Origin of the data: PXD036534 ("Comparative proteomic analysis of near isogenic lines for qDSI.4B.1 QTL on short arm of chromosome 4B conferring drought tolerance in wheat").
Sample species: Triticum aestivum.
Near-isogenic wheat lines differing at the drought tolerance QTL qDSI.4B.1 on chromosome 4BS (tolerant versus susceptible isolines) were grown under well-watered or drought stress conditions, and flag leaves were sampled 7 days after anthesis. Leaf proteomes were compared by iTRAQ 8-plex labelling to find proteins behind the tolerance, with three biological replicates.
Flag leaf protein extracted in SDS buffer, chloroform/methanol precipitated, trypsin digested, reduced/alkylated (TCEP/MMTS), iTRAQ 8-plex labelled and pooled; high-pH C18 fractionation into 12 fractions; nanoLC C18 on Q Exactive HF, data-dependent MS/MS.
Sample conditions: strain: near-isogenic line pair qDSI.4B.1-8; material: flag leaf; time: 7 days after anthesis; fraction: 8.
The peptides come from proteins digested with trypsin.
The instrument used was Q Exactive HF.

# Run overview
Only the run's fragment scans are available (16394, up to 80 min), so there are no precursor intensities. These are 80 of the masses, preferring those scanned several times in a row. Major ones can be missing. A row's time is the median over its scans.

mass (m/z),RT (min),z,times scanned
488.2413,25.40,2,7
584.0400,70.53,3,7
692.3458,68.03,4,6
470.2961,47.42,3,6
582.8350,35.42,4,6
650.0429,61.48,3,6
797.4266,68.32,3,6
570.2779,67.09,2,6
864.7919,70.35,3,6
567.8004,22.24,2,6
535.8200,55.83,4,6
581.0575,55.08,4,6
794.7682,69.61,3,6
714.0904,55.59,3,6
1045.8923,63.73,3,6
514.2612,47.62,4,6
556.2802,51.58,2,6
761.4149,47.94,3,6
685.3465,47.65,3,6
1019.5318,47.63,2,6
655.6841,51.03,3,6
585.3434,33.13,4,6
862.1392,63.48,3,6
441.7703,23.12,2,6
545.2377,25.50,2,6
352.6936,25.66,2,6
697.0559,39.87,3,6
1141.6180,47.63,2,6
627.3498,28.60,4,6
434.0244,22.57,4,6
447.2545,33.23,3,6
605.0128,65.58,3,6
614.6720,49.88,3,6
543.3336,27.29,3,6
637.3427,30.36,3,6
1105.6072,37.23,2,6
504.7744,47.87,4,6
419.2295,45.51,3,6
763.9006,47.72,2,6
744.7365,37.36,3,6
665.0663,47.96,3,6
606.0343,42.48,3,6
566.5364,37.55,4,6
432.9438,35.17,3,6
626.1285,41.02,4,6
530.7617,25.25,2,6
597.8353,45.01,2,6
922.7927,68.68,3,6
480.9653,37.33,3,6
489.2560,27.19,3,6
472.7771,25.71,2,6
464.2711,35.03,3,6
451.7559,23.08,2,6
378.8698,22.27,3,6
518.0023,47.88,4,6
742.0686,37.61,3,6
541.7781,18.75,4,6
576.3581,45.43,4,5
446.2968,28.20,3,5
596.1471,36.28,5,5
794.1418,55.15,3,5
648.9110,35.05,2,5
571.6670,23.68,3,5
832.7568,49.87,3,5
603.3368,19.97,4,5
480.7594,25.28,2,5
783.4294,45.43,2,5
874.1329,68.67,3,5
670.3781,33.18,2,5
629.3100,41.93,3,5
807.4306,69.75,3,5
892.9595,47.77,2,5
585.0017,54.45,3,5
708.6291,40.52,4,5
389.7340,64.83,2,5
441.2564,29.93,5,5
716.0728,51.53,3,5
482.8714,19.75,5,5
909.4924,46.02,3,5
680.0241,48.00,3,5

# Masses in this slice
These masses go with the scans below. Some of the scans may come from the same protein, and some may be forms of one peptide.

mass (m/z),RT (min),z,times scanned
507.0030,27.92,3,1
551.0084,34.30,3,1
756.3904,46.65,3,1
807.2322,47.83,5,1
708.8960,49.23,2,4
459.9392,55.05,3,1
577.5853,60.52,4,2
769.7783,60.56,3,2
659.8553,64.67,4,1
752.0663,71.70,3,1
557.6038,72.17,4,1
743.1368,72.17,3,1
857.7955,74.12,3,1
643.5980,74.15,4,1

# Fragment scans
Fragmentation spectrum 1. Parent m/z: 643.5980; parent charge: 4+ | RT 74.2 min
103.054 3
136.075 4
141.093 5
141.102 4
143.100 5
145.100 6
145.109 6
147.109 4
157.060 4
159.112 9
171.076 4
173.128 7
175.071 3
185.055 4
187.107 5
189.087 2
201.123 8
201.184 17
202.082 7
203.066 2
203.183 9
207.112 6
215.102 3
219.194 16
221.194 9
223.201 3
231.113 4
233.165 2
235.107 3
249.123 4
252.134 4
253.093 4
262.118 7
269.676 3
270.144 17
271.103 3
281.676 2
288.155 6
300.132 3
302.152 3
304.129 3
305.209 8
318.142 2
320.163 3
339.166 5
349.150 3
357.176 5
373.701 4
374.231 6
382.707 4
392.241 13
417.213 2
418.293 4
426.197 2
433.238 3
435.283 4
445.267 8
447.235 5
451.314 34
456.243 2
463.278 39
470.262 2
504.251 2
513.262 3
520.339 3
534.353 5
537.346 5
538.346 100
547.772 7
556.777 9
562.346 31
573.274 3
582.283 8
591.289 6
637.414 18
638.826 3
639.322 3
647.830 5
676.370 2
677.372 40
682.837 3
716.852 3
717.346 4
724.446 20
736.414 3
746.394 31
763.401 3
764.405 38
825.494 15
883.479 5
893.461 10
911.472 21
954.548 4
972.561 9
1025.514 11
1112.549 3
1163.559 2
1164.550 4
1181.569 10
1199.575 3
Putative IDs:
1) (itraq8)-SAVDSFNSSLSSLFTSVSK(itraq8) (prob. 99%)
Interpreted peaks: internal SS-H2O at 157.060, internal SV-CO at 159.112, internal TS-H2O at 171.076, internal SL-CO at 173.128, internal SS at 175.071, internal DS-H2O at 185.055, internal SV at 187.107, internal TS at 189.087, internal SL at 201.123, internal NS at 202.082, internal DS at 203.066, internal SF-CO at 207.112, internal VD at 215.102, internal FT-H2O at 231.113, internal SF at 235.107, internal FT at 249.123, internal FN at 262.118, y2++ at 269.676, internal SSL-H2O at 270.144, internal SSL at 288.155, cleaved tag at 305.209, internal SFN at 349.150, b1 at 392.241, a2 at 435.283, b2-H2O at 445.267, y1 at 451.314, b2 at 463.278, y2-H2O at 520.339, a3 at 534.353, y2 at 538.346, b3 at 562.346, y3 at 637.414, b4 at 677.372, y4 at 724.446, a5 at 736.414, b5-H2O at 746.394, b5 at 764.405, y5 at 825.494, a6 at 883.479, b6-H2O at 893.461, b6 at 911.472, y6-H2O at 954.548, y6 at 972.561, b7 at 1025.514, b8 at 1112.549, b9-H2O at 1181.569, b9 at 1199.575

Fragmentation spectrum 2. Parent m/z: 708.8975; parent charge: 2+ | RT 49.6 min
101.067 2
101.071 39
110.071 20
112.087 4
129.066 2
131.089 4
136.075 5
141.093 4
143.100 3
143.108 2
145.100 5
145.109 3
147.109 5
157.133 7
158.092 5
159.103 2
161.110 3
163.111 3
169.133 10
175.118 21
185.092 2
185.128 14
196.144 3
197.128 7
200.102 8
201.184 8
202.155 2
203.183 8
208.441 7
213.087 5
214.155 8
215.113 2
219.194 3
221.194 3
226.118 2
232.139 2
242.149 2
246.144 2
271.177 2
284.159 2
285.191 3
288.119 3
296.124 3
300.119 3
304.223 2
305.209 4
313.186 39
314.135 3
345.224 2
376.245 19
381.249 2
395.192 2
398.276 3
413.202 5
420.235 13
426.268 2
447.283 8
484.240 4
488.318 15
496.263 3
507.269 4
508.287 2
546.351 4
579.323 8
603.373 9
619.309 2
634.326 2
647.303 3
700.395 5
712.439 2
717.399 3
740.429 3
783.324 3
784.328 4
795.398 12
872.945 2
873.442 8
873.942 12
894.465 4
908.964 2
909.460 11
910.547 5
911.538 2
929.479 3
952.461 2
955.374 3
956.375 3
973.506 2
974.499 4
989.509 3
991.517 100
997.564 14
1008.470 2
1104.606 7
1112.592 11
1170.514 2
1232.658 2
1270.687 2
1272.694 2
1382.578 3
Putative IDs:
1) (itraq8)-DSPLPDSLLR (prob. 90%)
Interpreted peaks: immonium R-NH3 at 112.087, y1-NH3 at 158.092, y1 at 175.118, y2-NH3 at 271.177, cleaved tag at 305.209, b1 at 420.235, y4 at 488.318, b2 at 507.269, y6 at 700.395, b4 at 717.399, y8 at 910.547, b6 at 929.479, y9 at 997.564
Probable co-eluting peptide: (itraq8)-AAVGHPDTLGDC(mmts)PFSQR [z=3] - b2 at 447.283, b3 at 546.351, b4 at 603.373, y5 at 634.326, b5 at 740.429, y6 at 783.324, y8 at 955.374

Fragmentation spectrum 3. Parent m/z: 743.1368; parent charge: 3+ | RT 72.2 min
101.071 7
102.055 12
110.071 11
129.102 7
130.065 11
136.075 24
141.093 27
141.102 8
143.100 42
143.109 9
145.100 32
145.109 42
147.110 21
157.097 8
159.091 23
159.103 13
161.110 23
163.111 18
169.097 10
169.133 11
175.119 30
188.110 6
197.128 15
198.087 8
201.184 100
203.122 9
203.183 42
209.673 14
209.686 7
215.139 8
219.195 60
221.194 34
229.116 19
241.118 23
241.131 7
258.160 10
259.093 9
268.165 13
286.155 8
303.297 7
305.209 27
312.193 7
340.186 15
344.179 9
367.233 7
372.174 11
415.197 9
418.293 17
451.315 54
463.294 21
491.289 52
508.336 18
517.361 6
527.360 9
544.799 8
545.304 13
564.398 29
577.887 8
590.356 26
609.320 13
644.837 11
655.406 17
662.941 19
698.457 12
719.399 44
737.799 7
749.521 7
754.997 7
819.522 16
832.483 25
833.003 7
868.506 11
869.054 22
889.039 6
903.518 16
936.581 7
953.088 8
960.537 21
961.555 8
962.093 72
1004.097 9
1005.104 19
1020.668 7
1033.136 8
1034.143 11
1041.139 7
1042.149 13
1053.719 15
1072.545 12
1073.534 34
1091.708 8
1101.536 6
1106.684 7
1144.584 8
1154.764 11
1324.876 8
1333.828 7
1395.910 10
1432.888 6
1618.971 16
Putative IDs:
1) (itraq8)-WVELAGLTGK(itraq8)LK(itraq8) (prob. 99%)
Interpreted peaks: immonium E at 102.055, immonium W at 159.091, cleaved tag at 305.209, y1 at 451.315, a1 at 463.294, b1 at 491.289, y4++ at 527.360, y2 at 564.398, y5++ at 577.887, b2 at 590.356, y7++ at 662.941, y8++ at 698.457, b3 at 719.399, y9++ at 754.997, y10++ at 819.522, b4 at 832.483, y11++ at 869.054, b11++ at 889.039, b5 at 903.518, b6 at 960.537, y4 at 1053.719, y5 at 1154.764, y7 at 1324.876, y8 at 1395.910

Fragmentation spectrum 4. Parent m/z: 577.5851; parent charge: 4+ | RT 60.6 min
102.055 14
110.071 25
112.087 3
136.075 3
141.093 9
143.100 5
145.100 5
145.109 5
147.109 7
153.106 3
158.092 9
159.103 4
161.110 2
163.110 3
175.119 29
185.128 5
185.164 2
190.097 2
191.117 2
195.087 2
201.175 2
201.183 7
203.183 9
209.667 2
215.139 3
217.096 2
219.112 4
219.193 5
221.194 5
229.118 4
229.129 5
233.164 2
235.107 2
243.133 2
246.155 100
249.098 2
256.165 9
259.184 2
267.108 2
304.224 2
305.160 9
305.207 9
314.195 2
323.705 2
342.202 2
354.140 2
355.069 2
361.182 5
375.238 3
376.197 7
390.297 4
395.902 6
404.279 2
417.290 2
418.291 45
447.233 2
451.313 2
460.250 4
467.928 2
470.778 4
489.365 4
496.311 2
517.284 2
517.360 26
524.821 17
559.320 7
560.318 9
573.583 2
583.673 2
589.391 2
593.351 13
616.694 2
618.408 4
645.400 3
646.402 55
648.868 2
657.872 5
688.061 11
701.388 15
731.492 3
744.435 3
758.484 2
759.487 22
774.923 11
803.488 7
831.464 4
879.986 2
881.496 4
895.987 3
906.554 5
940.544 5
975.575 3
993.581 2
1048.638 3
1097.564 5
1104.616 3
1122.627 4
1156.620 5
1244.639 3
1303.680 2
Putative IDs:
1) (itraq8)-LVELFSEHGK(itraq8)VVDAR (prob. 99%)
Interpreted peaks: immonium E at 102.055, immonium H at 110.071, immonium R-NH3 at 112.087, y1-NH3 at 158.092, y1 at 175.119, internal HG at 195.087, internal EL-CO at 215.139, internal FS-H2O at 217.096, internal VE at 229.118, y2-NH3 at 229.129, internal FS at 235.107, internal EL at 243.133, y2 at 246.155, internal EH-H2O at 249.098, internal EH at 267.108, internal VEL at 342.202, internal SEH at 354.140, y3 at 361.182, a1 at 390.297, y8+++ at 395.902, b1 at 418.291, y4 at 460.250, y10+++ at 467.928, a2 at 489.365, y6++ at 496.311, b2 at 517.360, y7++ at 524.821, y5 at 559.320, b10+++ at 583.673, internal GK(itraq8)V at 589.391, y8++ at 593.351, b11+++ at 616.694, a3 at 618.408, b3 at 646.402, y9-H2O++ at 648.868, y9++ at 657.872, b13+++ at 688.061, y10++ at 701.388, a4 at 731.492, b4 at 759.487, y11++ at 774.923, y12++ at 831.464, y13++ at 895.987, b5 at 906.554, b6-H2O at 975.575, b6 at 993.581, y7 at 1048.638, b7-H2O at 1104.616, b7 at 1122.627

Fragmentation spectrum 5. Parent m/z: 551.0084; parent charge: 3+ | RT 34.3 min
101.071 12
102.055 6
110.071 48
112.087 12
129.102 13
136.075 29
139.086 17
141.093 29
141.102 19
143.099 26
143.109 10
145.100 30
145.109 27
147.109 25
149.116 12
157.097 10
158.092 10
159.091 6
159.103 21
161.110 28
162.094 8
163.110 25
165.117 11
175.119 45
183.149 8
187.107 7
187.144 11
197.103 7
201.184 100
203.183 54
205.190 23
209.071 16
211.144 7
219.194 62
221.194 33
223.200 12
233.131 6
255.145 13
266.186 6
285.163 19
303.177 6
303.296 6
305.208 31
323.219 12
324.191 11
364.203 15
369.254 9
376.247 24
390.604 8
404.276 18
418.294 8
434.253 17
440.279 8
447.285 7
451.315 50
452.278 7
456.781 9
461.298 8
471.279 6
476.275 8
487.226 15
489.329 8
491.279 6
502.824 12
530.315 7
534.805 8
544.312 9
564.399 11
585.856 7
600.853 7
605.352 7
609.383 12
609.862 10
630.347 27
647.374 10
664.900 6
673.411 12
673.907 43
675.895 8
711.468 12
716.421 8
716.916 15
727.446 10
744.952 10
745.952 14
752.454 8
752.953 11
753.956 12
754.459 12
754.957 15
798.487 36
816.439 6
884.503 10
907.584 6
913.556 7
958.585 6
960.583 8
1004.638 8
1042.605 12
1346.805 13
Putative IDs:
1) (itraq8)-EGRPPVFLK(itraq8) (prob. 90%)
Interpreted peaks: immonium E at 102.055, immonium R-NH3 at 112.087, cleaved tag at 305.208, b3++ at 324.191, b4-NH3++ at 364.203, b1 at 434.253, y1 at 451.315, b2 at 491.279, y6++ at 502.824, b7++ at 544.312, y2 at 564.399, b8++ at 600.853, y8++ at 609.383, b3-NH3 at 630.347, b3 at 647.374, y3 at 711.468, y5 at 907.584, y6 at 1004.638

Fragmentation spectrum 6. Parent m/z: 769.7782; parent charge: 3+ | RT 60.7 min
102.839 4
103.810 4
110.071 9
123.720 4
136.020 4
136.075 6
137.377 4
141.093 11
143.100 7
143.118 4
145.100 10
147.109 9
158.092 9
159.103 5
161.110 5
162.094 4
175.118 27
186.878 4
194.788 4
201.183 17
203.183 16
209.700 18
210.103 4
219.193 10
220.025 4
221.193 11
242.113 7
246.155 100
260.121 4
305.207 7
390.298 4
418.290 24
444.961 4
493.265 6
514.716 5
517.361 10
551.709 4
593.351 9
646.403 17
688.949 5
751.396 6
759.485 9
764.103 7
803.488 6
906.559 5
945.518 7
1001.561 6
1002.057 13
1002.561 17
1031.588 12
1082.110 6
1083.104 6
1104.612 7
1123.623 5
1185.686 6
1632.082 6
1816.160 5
Same neutral mass as scan 4, at another charge and at about the same time. Shared peaks include scan 4's b1, b2, b3, b4, b5, y1, y2 and y8++.
Putative IDs:
1) (itraq8)-LVELFSEHGK(itraq8)VVDAR (prob. 99%)
Interpreted peaks: immonium H at 110.071, y1-NH3 at 158.092, y1 at 175.118, y2 at 246.155, a1 at 390.298, b1 at 418.290, b2 at 517.361, y8++ at 593.351, b3 at 646.403, b4 at 759.485, precursor-NH3+++ at 764.103, b5 at 906.559, y14++ at 945.518, b13++ at 1031.588, b7-H2O at 1104.612, y8 at 1185.686

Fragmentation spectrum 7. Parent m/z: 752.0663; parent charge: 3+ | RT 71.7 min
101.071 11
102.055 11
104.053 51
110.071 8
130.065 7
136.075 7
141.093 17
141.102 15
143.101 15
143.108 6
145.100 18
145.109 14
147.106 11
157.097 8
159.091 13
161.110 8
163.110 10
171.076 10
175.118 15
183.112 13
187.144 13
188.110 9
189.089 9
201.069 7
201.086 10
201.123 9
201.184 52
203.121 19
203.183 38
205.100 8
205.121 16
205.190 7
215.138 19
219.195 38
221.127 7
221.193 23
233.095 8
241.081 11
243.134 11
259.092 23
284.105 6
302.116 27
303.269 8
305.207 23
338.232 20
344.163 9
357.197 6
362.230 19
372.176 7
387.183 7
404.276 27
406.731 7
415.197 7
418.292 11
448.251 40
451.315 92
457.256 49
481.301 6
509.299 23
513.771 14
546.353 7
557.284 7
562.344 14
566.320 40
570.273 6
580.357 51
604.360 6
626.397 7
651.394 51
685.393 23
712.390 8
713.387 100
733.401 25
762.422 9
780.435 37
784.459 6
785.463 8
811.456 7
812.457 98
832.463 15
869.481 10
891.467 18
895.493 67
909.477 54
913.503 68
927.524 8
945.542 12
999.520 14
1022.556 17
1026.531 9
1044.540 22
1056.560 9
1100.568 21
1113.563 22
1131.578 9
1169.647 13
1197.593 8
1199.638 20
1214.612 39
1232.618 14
Putative IDs:
1) (itraq8)-GFGFVTMSTIEEAEK(itraq8) (prob. 99%)
Interpreted peaks: immonium E at 102.055, immonium M at 104.053, internal VT-H2O at 183.112, internal TI-CO at 187.144, internal EA at 201.086, internal VT at 201.123, internal TM-CO at 205.100, internal TI at 215.138, internal TM at 233.095, internal EE-H2O at 241.081, internal IE at 243.134, internal EE at 259.092, b1 at 362.230, internal IEE at 372.176, y1 at 451.315, a2 at 481.301, b2 at 509.299, y2-H2O at 562.344, b3 at 566.320, y2 at 580.357, y3 at 651.394, a4 at 685.393, b4 at 713.387, y4-H2O at 762.422, y4 at 780.435, a5 at 784.459, b5 at 812.457, y5-H2O at 891.467, b6-H2O at 895.493, y5 at 909.477, b6 at 913.503, y6 at 1022.556, b7-H2O at 1026.531, b7 at 1044.540, b8-H2O at 1113.563, b8 at 1131.578, b9-H2O at 1214.612, b9 at 1232.618

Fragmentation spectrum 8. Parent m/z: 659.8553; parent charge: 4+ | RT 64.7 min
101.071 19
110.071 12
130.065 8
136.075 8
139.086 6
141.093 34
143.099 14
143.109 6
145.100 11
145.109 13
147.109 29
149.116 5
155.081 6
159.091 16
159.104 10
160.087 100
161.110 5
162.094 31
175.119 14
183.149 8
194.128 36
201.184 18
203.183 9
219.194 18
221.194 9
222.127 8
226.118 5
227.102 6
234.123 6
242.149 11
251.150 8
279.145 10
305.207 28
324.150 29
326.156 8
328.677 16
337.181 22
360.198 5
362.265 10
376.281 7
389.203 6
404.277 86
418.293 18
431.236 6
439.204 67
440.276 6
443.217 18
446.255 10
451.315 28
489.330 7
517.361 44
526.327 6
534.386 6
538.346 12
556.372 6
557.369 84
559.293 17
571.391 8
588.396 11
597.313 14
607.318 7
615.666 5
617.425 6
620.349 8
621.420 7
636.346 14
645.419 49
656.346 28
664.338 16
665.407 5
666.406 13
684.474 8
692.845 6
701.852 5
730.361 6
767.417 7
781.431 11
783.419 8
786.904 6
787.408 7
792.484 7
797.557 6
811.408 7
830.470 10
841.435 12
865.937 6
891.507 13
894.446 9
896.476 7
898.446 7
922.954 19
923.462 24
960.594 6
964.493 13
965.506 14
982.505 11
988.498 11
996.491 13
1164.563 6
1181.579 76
Putative IDs: not identified

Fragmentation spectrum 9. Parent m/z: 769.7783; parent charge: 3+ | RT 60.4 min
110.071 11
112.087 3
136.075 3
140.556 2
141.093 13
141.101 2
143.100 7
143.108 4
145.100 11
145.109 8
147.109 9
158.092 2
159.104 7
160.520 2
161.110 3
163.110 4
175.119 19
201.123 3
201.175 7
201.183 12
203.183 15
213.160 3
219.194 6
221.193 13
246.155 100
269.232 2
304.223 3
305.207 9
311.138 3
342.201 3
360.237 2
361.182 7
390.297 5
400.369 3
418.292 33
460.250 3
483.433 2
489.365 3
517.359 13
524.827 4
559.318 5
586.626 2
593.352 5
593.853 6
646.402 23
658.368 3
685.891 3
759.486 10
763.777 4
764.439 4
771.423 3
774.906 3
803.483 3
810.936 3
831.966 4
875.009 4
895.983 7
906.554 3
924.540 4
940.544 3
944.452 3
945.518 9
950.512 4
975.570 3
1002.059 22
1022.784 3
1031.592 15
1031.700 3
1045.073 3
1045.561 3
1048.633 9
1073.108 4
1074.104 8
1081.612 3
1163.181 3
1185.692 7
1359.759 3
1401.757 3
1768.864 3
The same precursor as scan 6 and at about the same time. Recurring here: scan 6's b4, b5, b13++, y1, y2, y8, y8++ and y14++.
Putative IDs:
1) (itraq8)-LVELFSEHGK(itraq8)VVDAR (prob. 99%)
Interpreted peaks: immonium H at 110.071, immonium R-NH3 at 112.087, y1-NH3 at 158.092, y1 at 175.119, y2 at 246.155, internal VEL at 342.201, y3 at 361.182, a1 at 390.297, b1 at 418.292, y4 at 460.250, a2 at 489.365, b2 at 517.359, y7++ at 524.827, y5 at 559.318, y8++ at 593.352, y8++ isotope at 593.853, b3 at 646.402, b4 at 759.486, precursor-H2O+++ at 763.777, b10++ at 875.009, y13++ at 895.983, b5 at 906.554, b11++ at 924.540, y14++ at 945.518, b6-H2O at 975.570, b13++ at 1031.592, y7 at 1048.633, y8 at 1185.692, y10 at 1401.757

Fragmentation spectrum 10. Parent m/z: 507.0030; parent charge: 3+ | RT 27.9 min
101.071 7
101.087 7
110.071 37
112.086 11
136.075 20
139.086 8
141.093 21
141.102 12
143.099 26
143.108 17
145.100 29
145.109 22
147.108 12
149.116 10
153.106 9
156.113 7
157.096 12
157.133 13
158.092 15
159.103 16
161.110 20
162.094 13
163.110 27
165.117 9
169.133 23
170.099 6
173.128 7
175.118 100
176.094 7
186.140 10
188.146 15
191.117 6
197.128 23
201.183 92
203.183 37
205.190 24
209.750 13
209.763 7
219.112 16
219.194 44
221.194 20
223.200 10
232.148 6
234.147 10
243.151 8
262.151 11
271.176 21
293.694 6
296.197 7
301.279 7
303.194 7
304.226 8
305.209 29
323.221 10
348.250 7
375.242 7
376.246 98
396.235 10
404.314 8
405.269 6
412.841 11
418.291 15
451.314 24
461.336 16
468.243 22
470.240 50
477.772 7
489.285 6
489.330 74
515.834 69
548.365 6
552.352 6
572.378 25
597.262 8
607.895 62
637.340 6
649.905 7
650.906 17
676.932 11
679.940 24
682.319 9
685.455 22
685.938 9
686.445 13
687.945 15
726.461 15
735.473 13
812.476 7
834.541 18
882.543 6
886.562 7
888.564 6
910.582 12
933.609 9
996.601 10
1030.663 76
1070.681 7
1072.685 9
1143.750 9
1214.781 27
Putative IDs:
1) (itraq8)-ALPVVQK(itraq8)R (prob. 99%)
Interpreted peaks: immonium Q at 101.071, immonium R-NH3 at 112.086, y1-NH3 at 158.092, y1 at 175.118, internal PVV at 296.197, cleaved tag at 305.209, a1 at 348.250, b1 at 376.246, a2 at 461.336, b2 at 489.330, y6++ at 515.834, y7++ at 572.378, b4 at 685.455, y3 at 735.473, y4 at 834.541, y5 at 933.609, y6 at 1030.663, y7 at 1143.750

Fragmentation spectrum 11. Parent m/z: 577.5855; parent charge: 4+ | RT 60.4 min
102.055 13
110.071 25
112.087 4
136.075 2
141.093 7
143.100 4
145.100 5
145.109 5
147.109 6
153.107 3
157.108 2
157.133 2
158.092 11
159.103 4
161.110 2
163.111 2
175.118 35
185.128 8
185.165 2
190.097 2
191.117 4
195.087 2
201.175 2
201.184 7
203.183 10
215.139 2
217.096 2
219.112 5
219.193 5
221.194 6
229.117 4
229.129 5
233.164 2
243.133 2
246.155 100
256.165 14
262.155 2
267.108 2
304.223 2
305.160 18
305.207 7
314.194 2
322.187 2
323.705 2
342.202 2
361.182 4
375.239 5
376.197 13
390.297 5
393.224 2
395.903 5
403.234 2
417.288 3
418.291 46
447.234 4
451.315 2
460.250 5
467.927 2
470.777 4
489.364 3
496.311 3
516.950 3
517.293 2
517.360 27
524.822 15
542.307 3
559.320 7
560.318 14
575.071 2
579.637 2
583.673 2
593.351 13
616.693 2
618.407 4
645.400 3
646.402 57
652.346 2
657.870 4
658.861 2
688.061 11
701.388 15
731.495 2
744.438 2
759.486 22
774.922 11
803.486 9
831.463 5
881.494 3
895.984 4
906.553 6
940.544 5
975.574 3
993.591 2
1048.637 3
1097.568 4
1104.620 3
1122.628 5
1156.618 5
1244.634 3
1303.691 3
The same neutral mass as scan 6, in a different charge state and at about the same time. The peaks in common include scan 6's b1, b2, b3, b4, b5, y1, y2 and y8++.
Putative IDs:
1) (itraq8)-LVELFSEHGK(itraq8)VVDAR (prob. 99%)
Interpreted peaks: immonium E at 102.055, immonium H at 110.071, immonium R-NH3 at 112.087, y1-H2O at 157.108, y1-NH3 at 158.092, y1 at 175.118, internal HG at 195.087, internal EL-CO at 215.139, internal VE at 229.117, y2-NH3 at 229.129, internal EL at 243.133, y2 at 246.155, internal EH at 267.108, internal VEL at 342.202, y3 at 361.182, a1 at 390.297, y8+++ at 395.903, b1 at 418.291, y4 at 460.250, y10+++ at 467.927, a2 at 489.364, y6++ at 496.311, y11+++ at 516.950, b2 at 517.360, y7++ at 524.822, y5 at 559.320, b10+++ at 583.673, y8++ at 593.351, b11+++ at 616.693, a3 at 618.407, b3 at 646.402, y9++ at 657.870, b9++ at 658.861, b13+++ at 688.061, y10++ at 701.388, a4 at 731.495, b4 at 759.486, y11++ at 774.922, y12++ at 831.463, y13++ at 895.984, b5 at 906.553, b6-H2O at 975.574, b6 at 993.591, y7 at 1048.637, b7-H2O at 1104.620, b7 at 1122.628

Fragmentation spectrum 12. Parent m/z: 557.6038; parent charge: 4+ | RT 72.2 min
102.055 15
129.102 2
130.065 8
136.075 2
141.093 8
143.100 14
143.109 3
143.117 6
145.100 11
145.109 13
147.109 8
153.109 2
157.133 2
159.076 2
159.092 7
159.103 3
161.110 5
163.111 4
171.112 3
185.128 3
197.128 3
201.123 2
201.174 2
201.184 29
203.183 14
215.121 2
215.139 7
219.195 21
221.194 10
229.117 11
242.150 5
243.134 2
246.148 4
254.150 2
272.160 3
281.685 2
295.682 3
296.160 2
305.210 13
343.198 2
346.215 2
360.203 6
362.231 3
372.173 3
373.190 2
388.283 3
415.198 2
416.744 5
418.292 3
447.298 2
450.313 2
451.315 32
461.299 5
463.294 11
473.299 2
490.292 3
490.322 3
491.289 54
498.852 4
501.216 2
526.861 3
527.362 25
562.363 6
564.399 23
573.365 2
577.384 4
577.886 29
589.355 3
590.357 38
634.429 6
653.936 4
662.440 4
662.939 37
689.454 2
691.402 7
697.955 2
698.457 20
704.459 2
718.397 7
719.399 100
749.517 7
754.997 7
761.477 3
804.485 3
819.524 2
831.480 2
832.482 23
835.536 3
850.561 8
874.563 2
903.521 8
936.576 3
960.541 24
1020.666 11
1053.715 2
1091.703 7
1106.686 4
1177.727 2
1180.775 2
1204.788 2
The same neutral mass as scan 3, in a different charge state and at about the same time. Shared peaks include scan 3's y2, y4, y4++, y5++, y7++, y8++, y9++ and y10++.
Putative IDs:
1) (itraq8)-WVELAGLTGK(itraq8)LK(itraq8) (prob. 99%)
Interpreted peaks: immonium E at 102.055, internal GL-CO at 143.117, internal LA-CO at 157.133, internal TG at 159.076, immonium W at 159.092, internal GL at 171.112, internal LA at 185.128, internal LT-H2O at 197.128, internal VE-CO at 201.123, internal LT at 215.139, internal VE at 229.117, internal LAG at 242.150, internal EL at 243.134, internal GLT-H2O at 254.150, internal GLT at 272.160, cleaved tag at 305.210, internal AGLT at 343.198, y1 at 451.315, a1 at 463.294, b1 at 491.289, y3++ at 498.852, y4++ at 527.362, a2 at 562.363, y2 at 564.399, y5++ at 577.886, b2 at 590.357, y6++ at 634.429, y7-H2O++ at 653.936, y7++ at 662.939, y8-H2O++ at 689.454, a3 at 691.402, y8++ at 698.457, internal LTGK(itraq8) at 704.459, b3 at 719.399, y9++ at 754.997, a4 at 804.485, y10++ at 819.524, b4 at 832.482, b5 at 903.521, b6 at 960.541, y4 at 1053.715

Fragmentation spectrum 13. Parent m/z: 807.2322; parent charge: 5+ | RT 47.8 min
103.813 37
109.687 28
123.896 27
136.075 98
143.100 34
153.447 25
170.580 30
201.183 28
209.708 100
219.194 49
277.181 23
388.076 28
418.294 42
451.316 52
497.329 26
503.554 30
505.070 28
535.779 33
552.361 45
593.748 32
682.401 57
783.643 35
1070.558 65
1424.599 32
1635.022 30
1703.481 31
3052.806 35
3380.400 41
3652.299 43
Putative IDs: not identified

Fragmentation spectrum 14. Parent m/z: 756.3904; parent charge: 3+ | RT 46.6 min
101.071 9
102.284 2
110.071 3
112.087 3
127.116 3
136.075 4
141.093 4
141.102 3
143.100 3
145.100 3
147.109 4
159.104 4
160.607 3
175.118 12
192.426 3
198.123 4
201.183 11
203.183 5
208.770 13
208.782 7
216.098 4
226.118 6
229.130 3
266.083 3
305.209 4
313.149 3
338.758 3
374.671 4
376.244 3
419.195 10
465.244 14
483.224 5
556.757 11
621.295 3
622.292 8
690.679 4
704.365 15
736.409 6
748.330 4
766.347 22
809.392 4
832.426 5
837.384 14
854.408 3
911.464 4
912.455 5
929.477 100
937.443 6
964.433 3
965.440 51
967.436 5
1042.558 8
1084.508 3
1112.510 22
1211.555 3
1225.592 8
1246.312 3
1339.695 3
Putative IDs:
1) (itraq8)-SDDSGAQFLIPQSQSGVAR (prob. 99%)
Interpreted peaks: immonium Q at 101.071, immonium R-NH3 at 112.087, y1 at 175.118, internal PQ-CO at 198.123, internal QS at 216.098, internal PQ at 226.118, y2-NH3 at 229.130, cleaved tag at 305.209, internal PQS at 313.149, y9++ at 465.244, b3 at 622.292, y7 at 704.365, b5-H2O at 748.330, b5 at 766.347, a6 at 809.392, y8 at 832.426, b6 at 837.384, y9-H2O at 911.464, y9-NH3 at 912.455, y9 at 929.477, a7 at 937.443, b7 at 965.440, y10 at 1042.558, a8 at 1084.508, b8 at 1112.510, b9 at 1225.592

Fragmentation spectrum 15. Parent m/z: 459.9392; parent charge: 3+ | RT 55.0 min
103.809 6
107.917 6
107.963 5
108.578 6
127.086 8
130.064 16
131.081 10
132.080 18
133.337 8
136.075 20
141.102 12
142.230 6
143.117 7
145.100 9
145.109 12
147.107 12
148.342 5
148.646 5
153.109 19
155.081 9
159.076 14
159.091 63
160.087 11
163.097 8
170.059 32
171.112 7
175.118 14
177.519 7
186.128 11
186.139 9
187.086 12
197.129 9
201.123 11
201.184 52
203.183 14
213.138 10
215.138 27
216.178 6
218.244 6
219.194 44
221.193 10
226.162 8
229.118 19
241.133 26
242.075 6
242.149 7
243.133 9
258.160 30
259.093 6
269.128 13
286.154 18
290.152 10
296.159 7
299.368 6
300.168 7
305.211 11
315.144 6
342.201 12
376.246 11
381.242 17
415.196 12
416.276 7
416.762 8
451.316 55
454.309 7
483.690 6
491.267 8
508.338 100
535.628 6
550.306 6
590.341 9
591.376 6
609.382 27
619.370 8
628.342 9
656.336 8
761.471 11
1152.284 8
Putative IDs:
1) WVELAGLTGK(itraq8) (prob. 99%)
Interpreted peaks: immonium W at 159.091, y1++ at 226.162, internal LAG at 242.149, a2 at 258.160, b2 at 286.154, cleaved tag at 305.211, internal VEL at 342.201, y5-H2O++ at 381.242, b3 at 415.196, y6-H2O++ at 416.762, y1 at 451.316, y2 at 508.338, y3-H2O at 591.376, y3 at 609.382, a6 at 628.342, b6 at 656.336

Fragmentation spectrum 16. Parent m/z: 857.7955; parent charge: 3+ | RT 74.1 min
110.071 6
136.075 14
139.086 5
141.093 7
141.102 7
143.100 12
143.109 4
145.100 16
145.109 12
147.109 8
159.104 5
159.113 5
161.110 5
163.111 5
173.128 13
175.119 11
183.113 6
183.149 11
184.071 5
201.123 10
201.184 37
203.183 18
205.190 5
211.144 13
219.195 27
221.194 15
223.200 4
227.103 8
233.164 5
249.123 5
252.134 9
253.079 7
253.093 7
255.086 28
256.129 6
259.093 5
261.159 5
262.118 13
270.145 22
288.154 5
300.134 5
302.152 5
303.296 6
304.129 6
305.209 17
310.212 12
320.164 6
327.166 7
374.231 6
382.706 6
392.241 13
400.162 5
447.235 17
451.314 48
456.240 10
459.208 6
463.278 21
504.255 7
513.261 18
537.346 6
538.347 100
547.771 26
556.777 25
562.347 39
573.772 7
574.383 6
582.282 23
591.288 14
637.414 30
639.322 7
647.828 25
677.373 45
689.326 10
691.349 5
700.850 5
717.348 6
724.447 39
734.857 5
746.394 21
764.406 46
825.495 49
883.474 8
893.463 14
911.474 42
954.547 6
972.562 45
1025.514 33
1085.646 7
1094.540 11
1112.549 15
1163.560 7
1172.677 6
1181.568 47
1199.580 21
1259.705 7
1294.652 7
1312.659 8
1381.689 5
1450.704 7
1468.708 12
Same neutral mass as scan 1, at another charge and at about the same time. Shared peaks include scan 1's b8, b9, y1, y2, y3, y4, y5 and y6.
Putative IDs:
1) (itraq8)-SAVDSFNSSLSSLFTSVSK(itraq8) (prob. 99%)
Interpreted peaks: internal SL-CO at 173.128, internal SL-H2O at 183.113, internal SL at 201.123, internal LF-CO at 233.164, internal FT at 249.123, internal LF at 261.159, internal FN at 262.118, internal SSL-H2O at 270.145, internal SSL at 288.154, cleaved tag at 305.209, b1 at 392.241, y1 at 451.314, b2 at 463.278, y2 at 538.347, b3 at 562.347, y3 at 637.414, b4 at 677.373, y4 at 724.447, b5-H2O at 746.394, b5 at 764.406, y5 at 825.495, a6 at 883.474, b6-H2O at 893.463, b6 at 911.474, y6-H2O at 954.547, y6 at 972.562, b7 at 1025.514, y7 at 1085.646, b8-H2O at 1094.540, b8 at 1112.549, y8 at 1172.677, b9-H2O at 1181.568, b9 at 1199.580, y9 at 1259.705, b10-H2O at 1294.652, b10 at 1312.659, b11-H2O at 1381.689, b12-H2O at 1468.708

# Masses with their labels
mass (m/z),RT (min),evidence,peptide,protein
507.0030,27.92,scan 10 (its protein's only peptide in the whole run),(itraq8)-ALPVVQK(itraq8)R,Aspergillus nuclease S1 (A0A9R1EJK5) (rests on one peptide)
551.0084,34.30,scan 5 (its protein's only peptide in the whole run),(itraq8)-EGRPPVFLK(itraq8),Co-chaperone protein p23 (A0A3B5YRR4) (rests on one peptide)
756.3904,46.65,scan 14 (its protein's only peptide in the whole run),(itraq8)-SDDSGAQFLIPQSQSGVAR,Protein kinase domain-containing protein (A0A9R1HQK6) (rests on one peptide)
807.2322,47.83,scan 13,unknown,-
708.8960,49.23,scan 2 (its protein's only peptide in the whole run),(itraq8)-DSPLPDSLLR,Histone deacetylase domain-containing protein (A0A9R1KS61) (rests on one peptide)
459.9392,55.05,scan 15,WVELAGLTGK(itraq8),Maintenance of Photosystem II under High light 2 C-terminal domain-containing protein (A0A3B6TNU5)
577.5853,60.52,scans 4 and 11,(itraq8)-LVELFSEHGK(itraq8)VVDAR,RRM domain-containing protein (A0A3B6LSH6)
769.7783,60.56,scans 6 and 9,(itraq8)-LVELFSEHGK(itraq8)VVDAR,RRM domain-containing protein (A0A3B6LSH6)
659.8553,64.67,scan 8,unknown,-
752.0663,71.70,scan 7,(itraq8)-GFGFVTMSTIEEAEK(itraq8),RRM domain-containing protein (A0A3B6LSH6)
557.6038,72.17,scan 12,(itraq8)-WVELAGLTGK(itraq8)LK(itraq8),Maintenance of Photosystem II under High light 2 C-terminal domain-containing protein (A0A3B6TNU5)
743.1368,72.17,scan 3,(itraq8)-WVELAGLTGK(itraq8)LK(itraq8),Maintenance of Photosystem II under High light 2 C-terminal domain-containing protein (A0A3B6TNU5)
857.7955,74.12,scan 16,(itraq8)-SAVDSFNSSLSSLFTSVSK(itraq8),Maintenance of Photosystem II under High light 2 C-terminal domain-containing protein (A0A3B6TNU5)
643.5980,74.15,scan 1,(itraq8)-SAVDSFNSSLSSLFTSVSK(itraq8),Maintenance of Photosystem II under High light 2 C-terminal domain-containing protein (A0A3B6TNU5)

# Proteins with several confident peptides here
- Scans 1, 3, 12, 15 and 16: 3 peptides of Maintenance of Photosystem II under High light 2 C-terminal domain-containing protein (LOC123171591, A0A3B6TNU5). These scans cover residues 182-200 and 220-231 of its 233 residues.
- Scans 4, 6, 7, 9 and 11: 2 peptides of RRM domain-containing protein (LOC123113146, A0A3B6LSH6). These scans cover residues 159-173 and 227-241 of its 295 residues.